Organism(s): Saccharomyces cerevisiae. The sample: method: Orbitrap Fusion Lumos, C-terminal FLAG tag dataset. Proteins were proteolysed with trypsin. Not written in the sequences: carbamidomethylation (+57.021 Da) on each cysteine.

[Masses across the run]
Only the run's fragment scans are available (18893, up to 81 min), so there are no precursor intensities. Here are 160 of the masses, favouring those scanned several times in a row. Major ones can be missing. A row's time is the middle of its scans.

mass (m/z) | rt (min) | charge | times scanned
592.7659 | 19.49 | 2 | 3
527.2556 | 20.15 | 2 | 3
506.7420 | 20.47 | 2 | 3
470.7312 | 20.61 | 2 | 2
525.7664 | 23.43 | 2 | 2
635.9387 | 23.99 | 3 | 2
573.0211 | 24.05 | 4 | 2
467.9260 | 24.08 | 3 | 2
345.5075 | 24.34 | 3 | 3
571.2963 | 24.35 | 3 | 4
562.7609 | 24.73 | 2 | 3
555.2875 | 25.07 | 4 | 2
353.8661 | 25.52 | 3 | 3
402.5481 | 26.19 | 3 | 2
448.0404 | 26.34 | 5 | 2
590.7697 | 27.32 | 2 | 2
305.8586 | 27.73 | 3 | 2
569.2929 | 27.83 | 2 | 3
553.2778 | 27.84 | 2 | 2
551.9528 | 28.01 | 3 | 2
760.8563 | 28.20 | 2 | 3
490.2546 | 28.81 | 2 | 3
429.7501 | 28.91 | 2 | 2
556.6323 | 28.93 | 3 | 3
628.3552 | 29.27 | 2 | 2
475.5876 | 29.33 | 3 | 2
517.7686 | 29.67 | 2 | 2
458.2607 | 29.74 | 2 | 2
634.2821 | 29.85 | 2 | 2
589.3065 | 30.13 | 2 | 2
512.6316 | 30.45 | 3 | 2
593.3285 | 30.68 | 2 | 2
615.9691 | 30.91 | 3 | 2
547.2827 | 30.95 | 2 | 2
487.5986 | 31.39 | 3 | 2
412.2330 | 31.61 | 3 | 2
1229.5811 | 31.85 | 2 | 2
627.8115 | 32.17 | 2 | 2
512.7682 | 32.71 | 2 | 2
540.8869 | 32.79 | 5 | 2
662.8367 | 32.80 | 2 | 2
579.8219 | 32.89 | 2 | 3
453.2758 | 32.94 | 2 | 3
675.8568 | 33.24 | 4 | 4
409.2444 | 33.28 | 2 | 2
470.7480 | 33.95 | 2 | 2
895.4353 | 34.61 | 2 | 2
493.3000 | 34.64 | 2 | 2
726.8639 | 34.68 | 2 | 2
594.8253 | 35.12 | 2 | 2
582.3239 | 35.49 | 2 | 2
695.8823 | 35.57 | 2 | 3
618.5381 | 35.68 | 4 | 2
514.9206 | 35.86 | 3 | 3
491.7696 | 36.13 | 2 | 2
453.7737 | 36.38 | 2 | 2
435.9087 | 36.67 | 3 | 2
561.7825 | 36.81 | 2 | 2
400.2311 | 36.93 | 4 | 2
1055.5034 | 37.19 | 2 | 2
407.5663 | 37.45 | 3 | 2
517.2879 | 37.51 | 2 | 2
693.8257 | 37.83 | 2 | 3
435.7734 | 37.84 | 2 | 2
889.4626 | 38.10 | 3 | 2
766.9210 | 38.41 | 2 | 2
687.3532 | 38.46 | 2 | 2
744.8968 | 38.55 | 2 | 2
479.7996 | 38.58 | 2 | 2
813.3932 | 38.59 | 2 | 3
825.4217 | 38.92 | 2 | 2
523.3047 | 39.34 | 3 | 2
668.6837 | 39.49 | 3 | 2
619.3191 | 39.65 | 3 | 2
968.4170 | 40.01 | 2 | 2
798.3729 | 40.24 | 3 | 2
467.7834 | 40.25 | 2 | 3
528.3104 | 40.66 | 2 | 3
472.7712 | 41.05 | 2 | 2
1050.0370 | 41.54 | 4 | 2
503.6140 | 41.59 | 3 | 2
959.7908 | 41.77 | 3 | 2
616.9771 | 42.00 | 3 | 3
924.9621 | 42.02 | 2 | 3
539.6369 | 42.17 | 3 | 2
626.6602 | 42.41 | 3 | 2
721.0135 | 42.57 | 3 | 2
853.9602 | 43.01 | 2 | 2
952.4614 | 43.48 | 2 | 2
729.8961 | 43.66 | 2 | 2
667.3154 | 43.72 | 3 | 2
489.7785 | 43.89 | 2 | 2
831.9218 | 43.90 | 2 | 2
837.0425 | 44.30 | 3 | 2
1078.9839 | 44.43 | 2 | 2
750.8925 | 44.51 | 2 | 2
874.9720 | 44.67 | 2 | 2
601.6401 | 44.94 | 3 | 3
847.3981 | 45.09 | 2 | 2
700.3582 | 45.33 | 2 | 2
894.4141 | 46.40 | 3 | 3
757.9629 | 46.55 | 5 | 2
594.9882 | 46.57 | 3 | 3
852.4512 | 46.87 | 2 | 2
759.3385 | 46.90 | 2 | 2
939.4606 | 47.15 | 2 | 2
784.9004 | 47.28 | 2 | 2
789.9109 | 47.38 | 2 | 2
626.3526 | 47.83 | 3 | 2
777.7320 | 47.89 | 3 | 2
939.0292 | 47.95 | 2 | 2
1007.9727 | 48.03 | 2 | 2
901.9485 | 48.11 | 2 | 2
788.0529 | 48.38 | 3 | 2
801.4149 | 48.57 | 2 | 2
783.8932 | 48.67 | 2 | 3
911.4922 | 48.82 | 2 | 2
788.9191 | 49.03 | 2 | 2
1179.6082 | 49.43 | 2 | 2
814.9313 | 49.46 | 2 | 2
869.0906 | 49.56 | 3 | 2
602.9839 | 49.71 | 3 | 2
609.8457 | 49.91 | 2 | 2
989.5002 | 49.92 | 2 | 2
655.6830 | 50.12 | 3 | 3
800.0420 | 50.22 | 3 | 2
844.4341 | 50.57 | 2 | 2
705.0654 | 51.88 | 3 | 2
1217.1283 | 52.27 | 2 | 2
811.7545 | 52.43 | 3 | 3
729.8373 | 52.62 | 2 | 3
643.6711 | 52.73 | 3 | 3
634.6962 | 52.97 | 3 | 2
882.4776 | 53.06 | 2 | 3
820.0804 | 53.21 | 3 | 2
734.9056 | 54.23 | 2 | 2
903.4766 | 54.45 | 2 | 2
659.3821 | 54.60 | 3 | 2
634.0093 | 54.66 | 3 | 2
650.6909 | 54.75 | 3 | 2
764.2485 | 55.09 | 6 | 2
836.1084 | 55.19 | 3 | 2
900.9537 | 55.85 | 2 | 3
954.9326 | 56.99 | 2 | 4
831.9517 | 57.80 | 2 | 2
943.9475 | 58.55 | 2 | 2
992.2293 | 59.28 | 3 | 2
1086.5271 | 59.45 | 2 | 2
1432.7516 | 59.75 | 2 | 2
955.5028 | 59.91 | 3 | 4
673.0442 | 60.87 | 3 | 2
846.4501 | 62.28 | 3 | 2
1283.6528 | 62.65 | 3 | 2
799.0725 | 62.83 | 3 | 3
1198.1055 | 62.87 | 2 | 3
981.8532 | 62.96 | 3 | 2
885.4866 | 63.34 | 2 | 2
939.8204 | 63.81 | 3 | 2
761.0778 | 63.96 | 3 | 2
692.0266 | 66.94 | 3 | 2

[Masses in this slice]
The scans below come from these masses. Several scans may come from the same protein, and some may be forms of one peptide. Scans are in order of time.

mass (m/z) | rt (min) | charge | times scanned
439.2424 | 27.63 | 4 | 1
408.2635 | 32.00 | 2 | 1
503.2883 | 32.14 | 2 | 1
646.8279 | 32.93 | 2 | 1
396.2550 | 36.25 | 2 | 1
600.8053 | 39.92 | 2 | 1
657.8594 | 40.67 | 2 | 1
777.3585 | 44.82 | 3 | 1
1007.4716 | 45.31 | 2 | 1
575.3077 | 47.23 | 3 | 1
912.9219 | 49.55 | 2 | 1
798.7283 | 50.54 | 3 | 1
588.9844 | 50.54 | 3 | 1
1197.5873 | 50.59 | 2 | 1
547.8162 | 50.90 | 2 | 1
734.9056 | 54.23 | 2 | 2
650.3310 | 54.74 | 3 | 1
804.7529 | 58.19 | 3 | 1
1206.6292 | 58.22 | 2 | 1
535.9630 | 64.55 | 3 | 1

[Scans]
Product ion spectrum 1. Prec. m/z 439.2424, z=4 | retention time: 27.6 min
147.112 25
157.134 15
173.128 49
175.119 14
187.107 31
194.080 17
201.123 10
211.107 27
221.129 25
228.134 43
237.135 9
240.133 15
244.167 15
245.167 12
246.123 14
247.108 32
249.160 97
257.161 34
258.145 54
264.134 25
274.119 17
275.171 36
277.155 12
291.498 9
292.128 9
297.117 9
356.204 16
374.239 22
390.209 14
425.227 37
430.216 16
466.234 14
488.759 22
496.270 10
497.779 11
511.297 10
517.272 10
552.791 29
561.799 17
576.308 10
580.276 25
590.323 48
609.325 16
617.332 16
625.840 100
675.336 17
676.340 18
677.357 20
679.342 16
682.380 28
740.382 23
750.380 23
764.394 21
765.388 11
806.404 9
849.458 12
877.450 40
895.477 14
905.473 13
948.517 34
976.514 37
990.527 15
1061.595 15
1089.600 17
Candidates, best first:
#1 VQYIAGARPWTHVQK [99%]
Matched peaks:
- 147.112: y1
- 211.107: b2-NH3
- 228.134: b2
- 257.161: y2-H2O
- 258.145: y2-NH3
- 275.171: y2
- 356.204: AGAR internal
- 374.239: y3
- 511.297: y4
- 590.323: y10^2+
- 617.332: y11-NH3^2+
- 625.840: y11^2+
- 682.380: y12^2+
- 895.477: y7
Another precursor seems to contribute: NKPLIAVNMTSK (3+), giving y4 466.234, y5 580.276, y6 679.342, y7 750.380

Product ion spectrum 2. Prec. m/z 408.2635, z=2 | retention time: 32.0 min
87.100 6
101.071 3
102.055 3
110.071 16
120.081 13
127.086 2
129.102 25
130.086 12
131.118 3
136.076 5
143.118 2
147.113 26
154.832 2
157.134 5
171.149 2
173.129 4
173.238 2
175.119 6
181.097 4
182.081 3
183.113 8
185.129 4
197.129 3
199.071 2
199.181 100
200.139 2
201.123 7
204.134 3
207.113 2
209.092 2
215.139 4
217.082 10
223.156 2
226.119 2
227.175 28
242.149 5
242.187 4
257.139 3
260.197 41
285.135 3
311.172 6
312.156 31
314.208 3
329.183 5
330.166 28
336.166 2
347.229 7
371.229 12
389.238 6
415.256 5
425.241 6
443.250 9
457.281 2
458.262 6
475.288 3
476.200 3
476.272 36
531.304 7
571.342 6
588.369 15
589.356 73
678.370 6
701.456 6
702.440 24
Candidates, best first:
#1 IIISELK [60%]
#2 LLISEIK [35%]
Matched peaks for the leading candidate:
- 102.055: Imm-E
- 129.102: y1-H2O
- 130.086: y1-NH3
- 147.113: y1
- 173.129: IS-CO internal
- 183.113: IS-H2O internal
- 199.071: SE-H2O internal
- 199.181: a2
- 201.123: IS internal
- 217.082: SE internal
- 227.175: b2
- 242.187: y2-H2O
- 260.197: y2
- 312.156: ISE-H2O internal
- 314.208: IIS internal
- 330.166: ISE internal
- 371.229: y3-H2O
- 389.238: y3
- 443.250: IISE internal
- 458.262: y4-H2O
- 476.272: y4
- 571.342: y5-H2O
- 589.356: y5
- 702.440: y6
Another precursor seems to contribute: GGLLQSIK (2+), giving y3 347.229, y4 475.288, y5 588.369, y6 701.456

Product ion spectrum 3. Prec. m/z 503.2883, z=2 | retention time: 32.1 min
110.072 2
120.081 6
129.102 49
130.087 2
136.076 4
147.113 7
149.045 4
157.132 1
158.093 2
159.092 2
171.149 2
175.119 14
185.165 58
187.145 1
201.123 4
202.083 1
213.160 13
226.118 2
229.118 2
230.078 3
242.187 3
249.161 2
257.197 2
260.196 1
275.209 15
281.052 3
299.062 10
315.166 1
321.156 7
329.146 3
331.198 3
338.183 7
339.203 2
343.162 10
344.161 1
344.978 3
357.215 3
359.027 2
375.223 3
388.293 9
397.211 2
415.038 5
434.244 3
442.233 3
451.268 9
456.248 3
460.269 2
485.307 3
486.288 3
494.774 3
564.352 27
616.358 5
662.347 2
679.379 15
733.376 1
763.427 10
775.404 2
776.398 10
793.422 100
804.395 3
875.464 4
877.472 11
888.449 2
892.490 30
Candidates, best first:
#1 IVNDLIYR [99%]
Matched peaks:
- 136.076: Imm-Y
- 158.093: y1-NH3
- 175.119: y1
- 185.165: a2
- 201.123: DL-CO internal
- 202.083: ND-CO internal
- 213.160: b2
- 229.118: DL internal
- 230.078: ND internal
- 321.156: y2-NH3
- 329.146: VND internal
- 338.183: y2
- 343.162: NDL internal
- 397.211: y6^2+
- 434.244: y3-NH3
- 442.233: b4
- 451.268: y3
- 456.248: NDLI internal
- 494.774: p-NH3^2+
- 564.352: y4
- 662.347: y5-NH3
- 679.379: y5
- 775.404: y6-H2O
- 776.398: y6-NH3
- 793.422: y6
- 875.464: y7-NH3
- 892.490: y7

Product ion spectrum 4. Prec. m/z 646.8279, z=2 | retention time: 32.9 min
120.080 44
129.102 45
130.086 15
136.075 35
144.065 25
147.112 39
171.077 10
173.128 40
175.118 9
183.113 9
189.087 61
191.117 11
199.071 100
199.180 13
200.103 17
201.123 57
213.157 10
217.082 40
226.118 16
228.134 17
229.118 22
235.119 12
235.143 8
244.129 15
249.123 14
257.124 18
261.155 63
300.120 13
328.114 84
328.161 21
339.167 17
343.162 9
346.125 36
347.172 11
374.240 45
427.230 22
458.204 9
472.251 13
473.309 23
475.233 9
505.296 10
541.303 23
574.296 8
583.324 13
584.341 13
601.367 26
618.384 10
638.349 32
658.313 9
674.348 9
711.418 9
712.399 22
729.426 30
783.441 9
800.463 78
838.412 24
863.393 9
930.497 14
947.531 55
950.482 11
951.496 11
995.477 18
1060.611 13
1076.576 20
Candidates, best first:
#1 DTEFAQQVLNK [99%]
Matched peaks:
- 120.080: Imm-F
- 129.102: y1-H2O
- 130.086: y1-NH3
- 147.112: y1
- 189.087: a2
- 199.071: b2-H2O
- 200.103: AQ internal
- 217.082: b2
- 228.134: QV internal
- 244.129: y2-NH3
- 257.124: QQ internal
- 261.155: y2
- 328.114: b3-H2O
- 328.161: AQQ internal
- 346.125: b3
- 347.172: FAQ internal
- 374.240: y3
- 427.230: AQQV internal
- 473.309: y4
- 475.233: FAQQ internal
- 584.341: y5-NH3
- 601.367: y5
- 712.399: y6-NH3
- 729.426: y6
- 783.441: y7-NH3
- 800.463: y7
- 930.497: y8-NH3
- 947.531: y8
- 1076.576: y9

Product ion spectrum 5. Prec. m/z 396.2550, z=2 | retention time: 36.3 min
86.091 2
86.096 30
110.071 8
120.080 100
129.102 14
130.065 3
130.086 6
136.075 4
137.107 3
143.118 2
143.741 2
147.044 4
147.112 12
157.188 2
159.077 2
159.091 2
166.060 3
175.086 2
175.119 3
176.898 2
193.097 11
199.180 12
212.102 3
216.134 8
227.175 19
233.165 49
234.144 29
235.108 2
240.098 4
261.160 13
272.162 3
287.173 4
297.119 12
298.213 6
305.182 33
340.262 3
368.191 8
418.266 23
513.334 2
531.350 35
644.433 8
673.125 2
Candidates, best first:
#1 FLILASK [99%]
Matched peaks:
- 86.096: Imm-L/I
- 120.080: Imm-F
- 129.102: y1-H2O
- 130.086: y1-NH3
- 147.112: y1
- 159.077: AS internal
- 199.180: LI-CO internal
- 216.134: y2-H2O
- 227.175: LI internal
- 233.165: a2
- 234.144: y2
- 261.160: b2
- 272.162: LAS internal
- 287.173: y3-H2O
- 298.213: ILA internal
- 305.182: y3
- 340.262: LIL internal
- 418.266: y4
- 531.350: y5
- 644.433: y6

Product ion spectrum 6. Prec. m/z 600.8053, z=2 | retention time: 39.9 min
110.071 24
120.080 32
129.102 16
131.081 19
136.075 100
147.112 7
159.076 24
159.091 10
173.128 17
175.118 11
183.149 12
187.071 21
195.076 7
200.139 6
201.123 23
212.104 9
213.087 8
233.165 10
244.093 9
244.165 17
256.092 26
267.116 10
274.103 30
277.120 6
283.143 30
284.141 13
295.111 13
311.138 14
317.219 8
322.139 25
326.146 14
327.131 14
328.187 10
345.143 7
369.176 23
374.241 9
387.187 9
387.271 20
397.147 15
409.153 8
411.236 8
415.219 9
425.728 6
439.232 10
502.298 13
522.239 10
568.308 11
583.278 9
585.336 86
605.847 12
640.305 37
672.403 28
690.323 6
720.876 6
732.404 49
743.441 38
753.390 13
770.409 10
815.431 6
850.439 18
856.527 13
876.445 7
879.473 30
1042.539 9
Candidates, best first:
#1 SAYFFPNNLK [99%]
Matched peaks:
- 120.080: Imm-F
- 129.102: y1-H2O
- 131.081: a2
- 136.075: Imm-Y
- 147.112: y1
- 159.076: b2
- 322.139: b3
- 326.146: PNN internal
- 374.241: y3
- 439.232: PNNL internal
- 568.308: y5-NH3
- 585.336: y5
- 732.404: y6
- 879.473: y7
- 1042.539: y8

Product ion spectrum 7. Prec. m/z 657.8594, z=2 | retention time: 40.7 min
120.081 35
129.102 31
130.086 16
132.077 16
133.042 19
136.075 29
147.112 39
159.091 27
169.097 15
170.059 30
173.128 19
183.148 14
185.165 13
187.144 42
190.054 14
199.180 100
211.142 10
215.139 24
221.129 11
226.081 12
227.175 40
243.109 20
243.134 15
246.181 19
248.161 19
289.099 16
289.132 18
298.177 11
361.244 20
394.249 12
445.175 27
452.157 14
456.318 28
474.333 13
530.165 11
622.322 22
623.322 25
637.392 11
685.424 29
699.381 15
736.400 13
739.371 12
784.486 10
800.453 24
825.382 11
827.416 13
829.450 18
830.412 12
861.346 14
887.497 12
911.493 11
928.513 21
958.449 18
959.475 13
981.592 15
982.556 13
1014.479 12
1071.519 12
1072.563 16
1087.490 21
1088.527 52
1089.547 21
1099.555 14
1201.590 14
Candidates, best first:
#1 ILCQYYLLTK [99%]
Matched peaks:
- 129.102: y1-H2O
- 130.086: y1-NH3
- 133.042: Imm-C(cam)
- 136.075: Imm-Y
- 147.112: y1
- 199.180: a2
- 227.175: b2
- 248.161: y2
- 361.244: y3
- 452.157: CQY internal
- 456.318: y4-H2O
- 474.333: y4
- 637.392: y5
- 800.453: y6
- 911.493: y7-NH3
- 928.513: y7
- 1071.519: y8-NH3

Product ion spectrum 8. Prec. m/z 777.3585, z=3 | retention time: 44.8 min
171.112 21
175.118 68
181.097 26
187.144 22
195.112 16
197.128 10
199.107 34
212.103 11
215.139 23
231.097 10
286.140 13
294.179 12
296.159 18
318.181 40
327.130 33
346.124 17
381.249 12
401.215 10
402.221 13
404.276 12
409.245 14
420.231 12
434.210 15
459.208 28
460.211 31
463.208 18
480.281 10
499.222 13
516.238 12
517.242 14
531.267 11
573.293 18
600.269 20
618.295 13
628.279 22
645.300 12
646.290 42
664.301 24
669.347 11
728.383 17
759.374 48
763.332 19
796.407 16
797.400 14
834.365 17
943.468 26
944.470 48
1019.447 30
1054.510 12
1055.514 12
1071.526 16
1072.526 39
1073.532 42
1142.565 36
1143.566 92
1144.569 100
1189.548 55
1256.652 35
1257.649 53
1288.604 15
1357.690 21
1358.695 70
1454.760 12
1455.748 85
Candidates, best first:
#1 VDPNDVESWVGLGQAYHACGR [90%]
Matched peaks:
- 175.118: y1
- 463.208: y4
- 600.269: y5
- 763.332: y6
- 834.365: y7
- 1019.447: y9
- 1189.548: y11
- 1288.604: y12

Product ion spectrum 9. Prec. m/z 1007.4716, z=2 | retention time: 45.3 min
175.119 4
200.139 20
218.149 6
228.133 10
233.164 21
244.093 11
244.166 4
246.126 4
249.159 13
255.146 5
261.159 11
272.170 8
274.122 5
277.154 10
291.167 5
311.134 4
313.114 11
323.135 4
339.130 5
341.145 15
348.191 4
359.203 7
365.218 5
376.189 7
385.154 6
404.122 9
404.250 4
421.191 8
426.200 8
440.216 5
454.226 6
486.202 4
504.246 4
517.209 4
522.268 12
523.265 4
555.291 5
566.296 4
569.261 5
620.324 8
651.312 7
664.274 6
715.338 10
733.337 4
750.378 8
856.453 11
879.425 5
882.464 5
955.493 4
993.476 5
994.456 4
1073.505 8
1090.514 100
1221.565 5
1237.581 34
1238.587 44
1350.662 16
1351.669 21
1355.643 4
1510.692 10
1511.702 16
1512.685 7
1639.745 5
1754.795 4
Candidates, best first:
#1 FIDQCLFPNEVEYSPR [99%]
Matched peaks:
- 175.119: y1
- 233.164: a2
- 244.093: DQ internal
- 246.126: CL-CO internal
- 255.146: y2-NH3
- 261.159: b2
- 272.170: y2
- 274.122: CL internal
- 323.135: PNE-H2O internal
- 341.145: PNE internal
- 348.191: a3
- 359.203: y3
- 376.189: b3
- 404.122: DQC internal
- 421.191: CLF internal
- 440.216: PNEV internal
- 504.246: b4
- 517.209: IDQC internal
- 522.268: y4
- 651.312: y5
- 664.274: b5
- 750.378: y6
- 879.425: y7
- 993.476: y8
- 1073.505: y9-NH3
- 1090.514: y9
- 1237.581: y10
- 1238.587: y10 iso1
- 1350.662: y11
- 1351.669: y11 iso1
- 1510.692: y12
- 1511.702: y12 iso1

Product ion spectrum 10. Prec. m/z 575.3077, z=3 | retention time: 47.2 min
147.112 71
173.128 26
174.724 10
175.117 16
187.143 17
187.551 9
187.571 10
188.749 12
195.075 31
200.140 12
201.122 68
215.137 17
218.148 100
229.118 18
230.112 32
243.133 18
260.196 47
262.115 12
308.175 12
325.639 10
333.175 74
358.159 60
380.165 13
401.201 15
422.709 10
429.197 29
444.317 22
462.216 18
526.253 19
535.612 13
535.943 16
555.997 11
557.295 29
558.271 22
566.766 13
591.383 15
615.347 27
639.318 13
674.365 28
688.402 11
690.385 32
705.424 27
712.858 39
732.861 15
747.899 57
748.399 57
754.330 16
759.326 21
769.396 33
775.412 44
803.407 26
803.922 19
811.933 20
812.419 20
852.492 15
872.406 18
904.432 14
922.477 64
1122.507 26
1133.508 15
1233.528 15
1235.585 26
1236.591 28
Candidates, best first:
#1 TQDERELFNFAIIK [99%]
Matched peaks:
- 147.112: y1
- 187.143: y3^2+
- 230.112: b2
- 260.196: y2
- 380.165: b6^2+
- 444.317: y4
- 591.383: y5
- 688.402: y6-NH3
- 690.385: y11^2+
- 705.424: y6
- 732.861: b12^2+
- 747.899: y12^2+
- 748.399: y12^2+ iso1
- 759.326: b6
- 803.407: y13-NH3^2+
- 811.933: y13^2+
- 852.492: y7
- 872.406: b7
- 1133.508: b9

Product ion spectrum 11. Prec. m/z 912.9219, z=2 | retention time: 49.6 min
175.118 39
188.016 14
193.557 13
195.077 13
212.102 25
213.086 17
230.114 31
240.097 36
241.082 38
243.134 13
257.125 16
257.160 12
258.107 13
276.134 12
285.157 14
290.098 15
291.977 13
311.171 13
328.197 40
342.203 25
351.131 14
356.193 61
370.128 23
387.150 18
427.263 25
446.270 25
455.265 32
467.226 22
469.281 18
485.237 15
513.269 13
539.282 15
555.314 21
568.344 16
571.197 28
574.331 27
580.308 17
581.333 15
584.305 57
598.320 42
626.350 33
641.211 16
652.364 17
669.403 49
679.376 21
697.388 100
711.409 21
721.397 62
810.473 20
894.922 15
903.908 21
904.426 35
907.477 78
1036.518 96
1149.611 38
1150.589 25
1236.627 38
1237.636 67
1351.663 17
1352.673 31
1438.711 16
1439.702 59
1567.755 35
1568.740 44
Candidates, best first:
#1 QEESDSIEWFQSALR [99%]
Matched peaks:
- 175.118: y1
- 230.114: a2
- 240.097: b2-H2O
- 241.082: b2-NH3
- 258.107: b2
- 290.098: SDS internal
- 370.128: b3-NH3
- 387.150: b3
- 446.270: y4
- 571.197: b5-H2O
- 574.331: y5
- 721.397: y6
- 903.908: p-H2O^2+
- 907.477: y7
- 1036.518: y8
- 1149.611: y9
- 1236.627: y10
- 1351.663: y11

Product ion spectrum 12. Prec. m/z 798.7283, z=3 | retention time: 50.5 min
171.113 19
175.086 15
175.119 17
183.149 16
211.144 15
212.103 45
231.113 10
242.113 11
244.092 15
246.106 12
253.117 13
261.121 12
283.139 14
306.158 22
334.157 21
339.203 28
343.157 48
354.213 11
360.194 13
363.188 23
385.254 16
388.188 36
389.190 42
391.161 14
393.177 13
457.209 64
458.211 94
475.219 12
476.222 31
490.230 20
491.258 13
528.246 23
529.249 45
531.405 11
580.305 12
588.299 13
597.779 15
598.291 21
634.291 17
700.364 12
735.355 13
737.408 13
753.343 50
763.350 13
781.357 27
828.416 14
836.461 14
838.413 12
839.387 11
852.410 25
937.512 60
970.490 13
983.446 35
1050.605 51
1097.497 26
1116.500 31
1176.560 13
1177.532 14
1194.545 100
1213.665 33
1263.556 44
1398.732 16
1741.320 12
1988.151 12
Candidates, best first:
#1 VDQFPLQSTALPNMVNFESEK [99%]
Matched peaks:
- 339.203: PLQ internal
- 343.157: b3
- 363.188: y3
- 391.161: DQF internal
- 490.230: b4
- 597.779: y10^2+
- 700.364: b6
- 753.343: y6
- 828.416: b7
- 839.387: y15-NH3^2+
- 852.410: y7
- 983.446: y8
- 1097.497: y9
- 1177.532: y10-NH3
- 1194.545: y10

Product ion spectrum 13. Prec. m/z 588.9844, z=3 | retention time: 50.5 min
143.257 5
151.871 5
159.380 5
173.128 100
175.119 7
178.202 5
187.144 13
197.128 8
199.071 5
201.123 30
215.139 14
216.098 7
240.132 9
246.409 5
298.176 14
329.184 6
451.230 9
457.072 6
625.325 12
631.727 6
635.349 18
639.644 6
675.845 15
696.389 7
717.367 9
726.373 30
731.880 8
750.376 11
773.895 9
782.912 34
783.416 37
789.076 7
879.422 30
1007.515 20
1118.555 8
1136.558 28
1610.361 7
Candidates, best first:
#1 SILTTLEKEDALFER [99%]
Matched peaks:
- 173.128: a2
- 175.119: y1
- 187.144: LT-CO internal
- 197.128: LT-H2O internal
- 201.123: b2
- 215.139: LT internal
- 451.230: y3
- 625.325: y10^2+
- 635.349: y5
- 675.845: y11^2+
- 717.367: y12-H2O^2+
- 726.373: y12^2+
- 750.376: y6
- 782.912: y13^2+
- 783.416: y13^2+ iso1
- 879.422: y7
- 1007.515: y8
- 1118.555: y9-H2O
- 1136.558: y9

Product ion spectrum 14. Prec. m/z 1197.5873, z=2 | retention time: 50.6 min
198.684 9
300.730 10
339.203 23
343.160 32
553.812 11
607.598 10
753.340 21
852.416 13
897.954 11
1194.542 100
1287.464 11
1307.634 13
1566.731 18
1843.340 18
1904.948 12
Same neutral mass as scan 12, in a different charge state and at about the same time. Recurring here: scan 12's b3, y6, y7 and y10.
Candidates, best first:
#1 VDQFPLQSTALPNMVNFESEK [90%]
Matched peaks:
- 339.203: PLQ internal
- 343.160: b3
- 753.340: y6
- 852.416: y7
- 1194.542: y10
- 1307.634: y11
- 1566.731: y14
- 1904.948: y17

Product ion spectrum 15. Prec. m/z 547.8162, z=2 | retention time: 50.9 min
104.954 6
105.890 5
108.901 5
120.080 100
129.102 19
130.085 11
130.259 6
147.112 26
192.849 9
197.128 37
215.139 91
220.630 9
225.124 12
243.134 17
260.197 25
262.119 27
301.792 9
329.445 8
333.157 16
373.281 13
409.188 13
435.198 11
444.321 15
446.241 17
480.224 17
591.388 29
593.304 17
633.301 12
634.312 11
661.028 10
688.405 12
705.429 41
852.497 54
Relative to scan 10, the neutral mass is about 629.28 Da lighter. Shared peaks include scan 10's y1, y2, y4, y5, y6 and y7.
Candidates, best first:
#1 ELFNFAIIK [99%]
Matched peaks:
- 120.080: Imm-F
- 129.102: y1-H2O
- 130.085: y1-NH3
- 147.112: y1
- 215.139: a2
- 225.124: b2-H2O
- 243.134: b2
- 260.197: y2
- 262.119: FN internal
- 333.157: NFA internal
- 373.281: y3
- 409.188: FNF internal
- 444.321: y4
- 446.241: NFAI internal
- 480.224: FNFA internal
- 591.388: y5
- 633.301: b5-H2O
- 688.405: y6-NH3
- 705.429: y6
- 852.497: y7

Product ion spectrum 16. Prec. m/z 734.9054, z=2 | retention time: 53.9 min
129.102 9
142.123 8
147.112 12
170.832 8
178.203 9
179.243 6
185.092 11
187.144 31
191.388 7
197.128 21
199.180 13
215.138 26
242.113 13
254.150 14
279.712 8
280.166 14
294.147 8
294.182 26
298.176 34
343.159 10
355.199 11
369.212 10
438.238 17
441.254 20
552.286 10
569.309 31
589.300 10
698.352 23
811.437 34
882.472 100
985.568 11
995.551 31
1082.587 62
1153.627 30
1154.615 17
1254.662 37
Candidates, best first:
#1 LTTASIALEQFFK [99%]
Matched peaks:
- 129.102: y1-H2O
- 147.112: y1
- 187.144: a2
- 197.128: b2-H2O
- 215.138: b2
- 294.182: y2
- 298.176: b3-H2O
- 369.212: b4-H2O
- 441.254: y3
- 552.286: y4-NH3
- 569.309: y4
- 698.352: y5
- 811.437: y6
- 882.472: y7
- 995.551: y8
- 1082.587: y9
- 1153.627: y10
- 1254.662: y11

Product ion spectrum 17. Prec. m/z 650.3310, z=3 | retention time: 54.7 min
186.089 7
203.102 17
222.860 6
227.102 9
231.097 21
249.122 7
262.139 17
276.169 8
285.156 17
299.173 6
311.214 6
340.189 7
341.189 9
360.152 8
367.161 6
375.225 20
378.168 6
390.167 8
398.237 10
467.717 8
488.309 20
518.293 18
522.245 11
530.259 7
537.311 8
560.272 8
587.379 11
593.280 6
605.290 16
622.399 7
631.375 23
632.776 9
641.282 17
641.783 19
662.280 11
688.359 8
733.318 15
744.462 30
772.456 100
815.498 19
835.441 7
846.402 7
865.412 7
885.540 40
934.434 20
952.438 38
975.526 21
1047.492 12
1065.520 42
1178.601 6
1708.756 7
Candidates, best first:
#1 SPDSQFALQCALLTLER [99%]
Matched peaks:
- 518.293: y4
- 631.375: y5
- 662.280: b6
- 733.318: b7
- 744.462: y6
- 815.498: y7
- 846.402: b8
- 975.526: y8
Another precursor seems to contribute: TEFKPFDSLIGQVILDK (3+), giving b2 231.097, y2 262.139, y3 375.225, b3 378.168, y4 488.309, y5 587.379, y7 772.456, b7 865.412, y8 885.540, b8 952.438, b9 1065.520

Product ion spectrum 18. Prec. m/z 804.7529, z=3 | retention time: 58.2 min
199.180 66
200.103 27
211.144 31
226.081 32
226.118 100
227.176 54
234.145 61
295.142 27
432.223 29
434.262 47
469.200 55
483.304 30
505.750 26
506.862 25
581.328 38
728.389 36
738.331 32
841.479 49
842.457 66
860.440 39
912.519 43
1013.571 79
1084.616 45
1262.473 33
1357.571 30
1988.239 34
Candidates, best first:
#1 LLAQGETFPQNEATALFFSISK [90%]
Matched peaks:
- 199.180: a2
- 200.103: AQ internal
- 226.118: PQ internal
- 227.176: b2
- 234.145: y2
- 295.142: FF internal
- 434.262: y4
- 581.328: y5
- 728.389: y6
- 841.479: y7
- 860.440: b8
- 912.519: y8
- 1013.571: y9
- 1084.616: y10

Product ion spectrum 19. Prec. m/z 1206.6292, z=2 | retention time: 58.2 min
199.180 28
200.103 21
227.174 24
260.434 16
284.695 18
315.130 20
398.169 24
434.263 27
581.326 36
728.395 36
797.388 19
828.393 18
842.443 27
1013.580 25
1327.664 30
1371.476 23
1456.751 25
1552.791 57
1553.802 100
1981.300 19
Same neutral mass as scan 18, in a different charge state and at about the same time. Recurring here: that scan's b2, y4, y5 and y6.
Candidates, best first:
#1 LLAQGETFPQNEATALFFSISK [90%]
Matched peaks:
- 199.180: a2
- 200.103: AQ internal
- 227.174: b2
- 315.130: QGE internal
- 434.263: y4
- 581.326: y5
- 728.395: y6
- 842.443: b8-H2O
- 1552.791: y14
- 1553.802: y14 iso1

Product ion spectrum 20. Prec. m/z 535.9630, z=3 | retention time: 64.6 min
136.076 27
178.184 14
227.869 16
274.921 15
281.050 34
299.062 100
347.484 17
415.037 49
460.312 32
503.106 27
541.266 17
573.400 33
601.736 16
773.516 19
Candidates, best first:
#1 NDPTLYESIISLLK [90%]
Matched peaks:
- 136.076: Imm-Y
- 460.312: y4
- 541.266: b5
- 573.400: y5
- 773.516: y7

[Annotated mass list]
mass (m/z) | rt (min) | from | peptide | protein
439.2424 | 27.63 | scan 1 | VQYIAGARPWTHVQK | GDH1
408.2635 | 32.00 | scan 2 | IIISELK (I or L uncertain) | SKI3 (or a close relative)
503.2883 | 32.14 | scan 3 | IVNDLIYR | SEC21
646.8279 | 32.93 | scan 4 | DTEFAQQVLNK | SKI3
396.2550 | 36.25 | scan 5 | FLILASK | SKI3
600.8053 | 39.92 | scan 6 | SAYFFPNNLK | SKI3
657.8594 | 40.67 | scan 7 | ILCQYYLLTK | SKI3
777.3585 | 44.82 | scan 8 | VDPNDVESWVGLGQAYHACGR | SKI3
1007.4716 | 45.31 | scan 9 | FIDQCLFPNEVEYSPR | YVH1
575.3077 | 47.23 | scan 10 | TQDERELFNFAIIK | SKI3
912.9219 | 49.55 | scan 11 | QEESDSIEWFQSALR | SKI3
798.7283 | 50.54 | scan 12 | VDQFPLQSTALPNMVNFESEK | YVH1
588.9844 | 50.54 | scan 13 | SILTTLEKEDALFER | ESC1
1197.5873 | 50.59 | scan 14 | VDQFPLQSTALPNMVNFESEK | YVH1
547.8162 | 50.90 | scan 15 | ELFNFAIIK | SKI3
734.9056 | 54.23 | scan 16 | LTTASIALEQFFK | SKI3
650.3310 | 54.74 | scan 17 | SPDSQFALQCALLTLER | SKI3
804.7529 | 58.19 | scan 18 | LLAQGETFPQNEATALFFSISK | SEC21
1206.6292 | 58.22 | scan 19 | LLAQGETFPQNEATALFFSISK | SEC21
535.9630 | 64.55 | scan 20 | NDPTLYESIISLLK | SEC21

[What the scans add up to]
- Scans 2, 4, 5, 6, 7, 8, 10, 11, 15, 16 and 17: 11 peptides of Superkiller protein 3 (SKI3, P17883). These scans cover residues 430-439, 716-751, 843-849, 922-928, 1034-1044, 1118-1130, 1132-1148, 1173-1186 and 1363-1372 of its 1432 residues. 1 of the peptides could also come from a close relative.
- Scans 3, 18, 19 and 20: 3 peptides of Coatomer subunit gamma (SEC21, P32074). These scans cover residues 51-72, 249-256 and 522-535 of its 935 residues.
- Scans 9, 12 and 14: 2 peptides of Tyrosine-protein phosphatase YVH1 (YVH1, Q02256). These scans cover residues 85-100 and 341-361 of its 364 residues.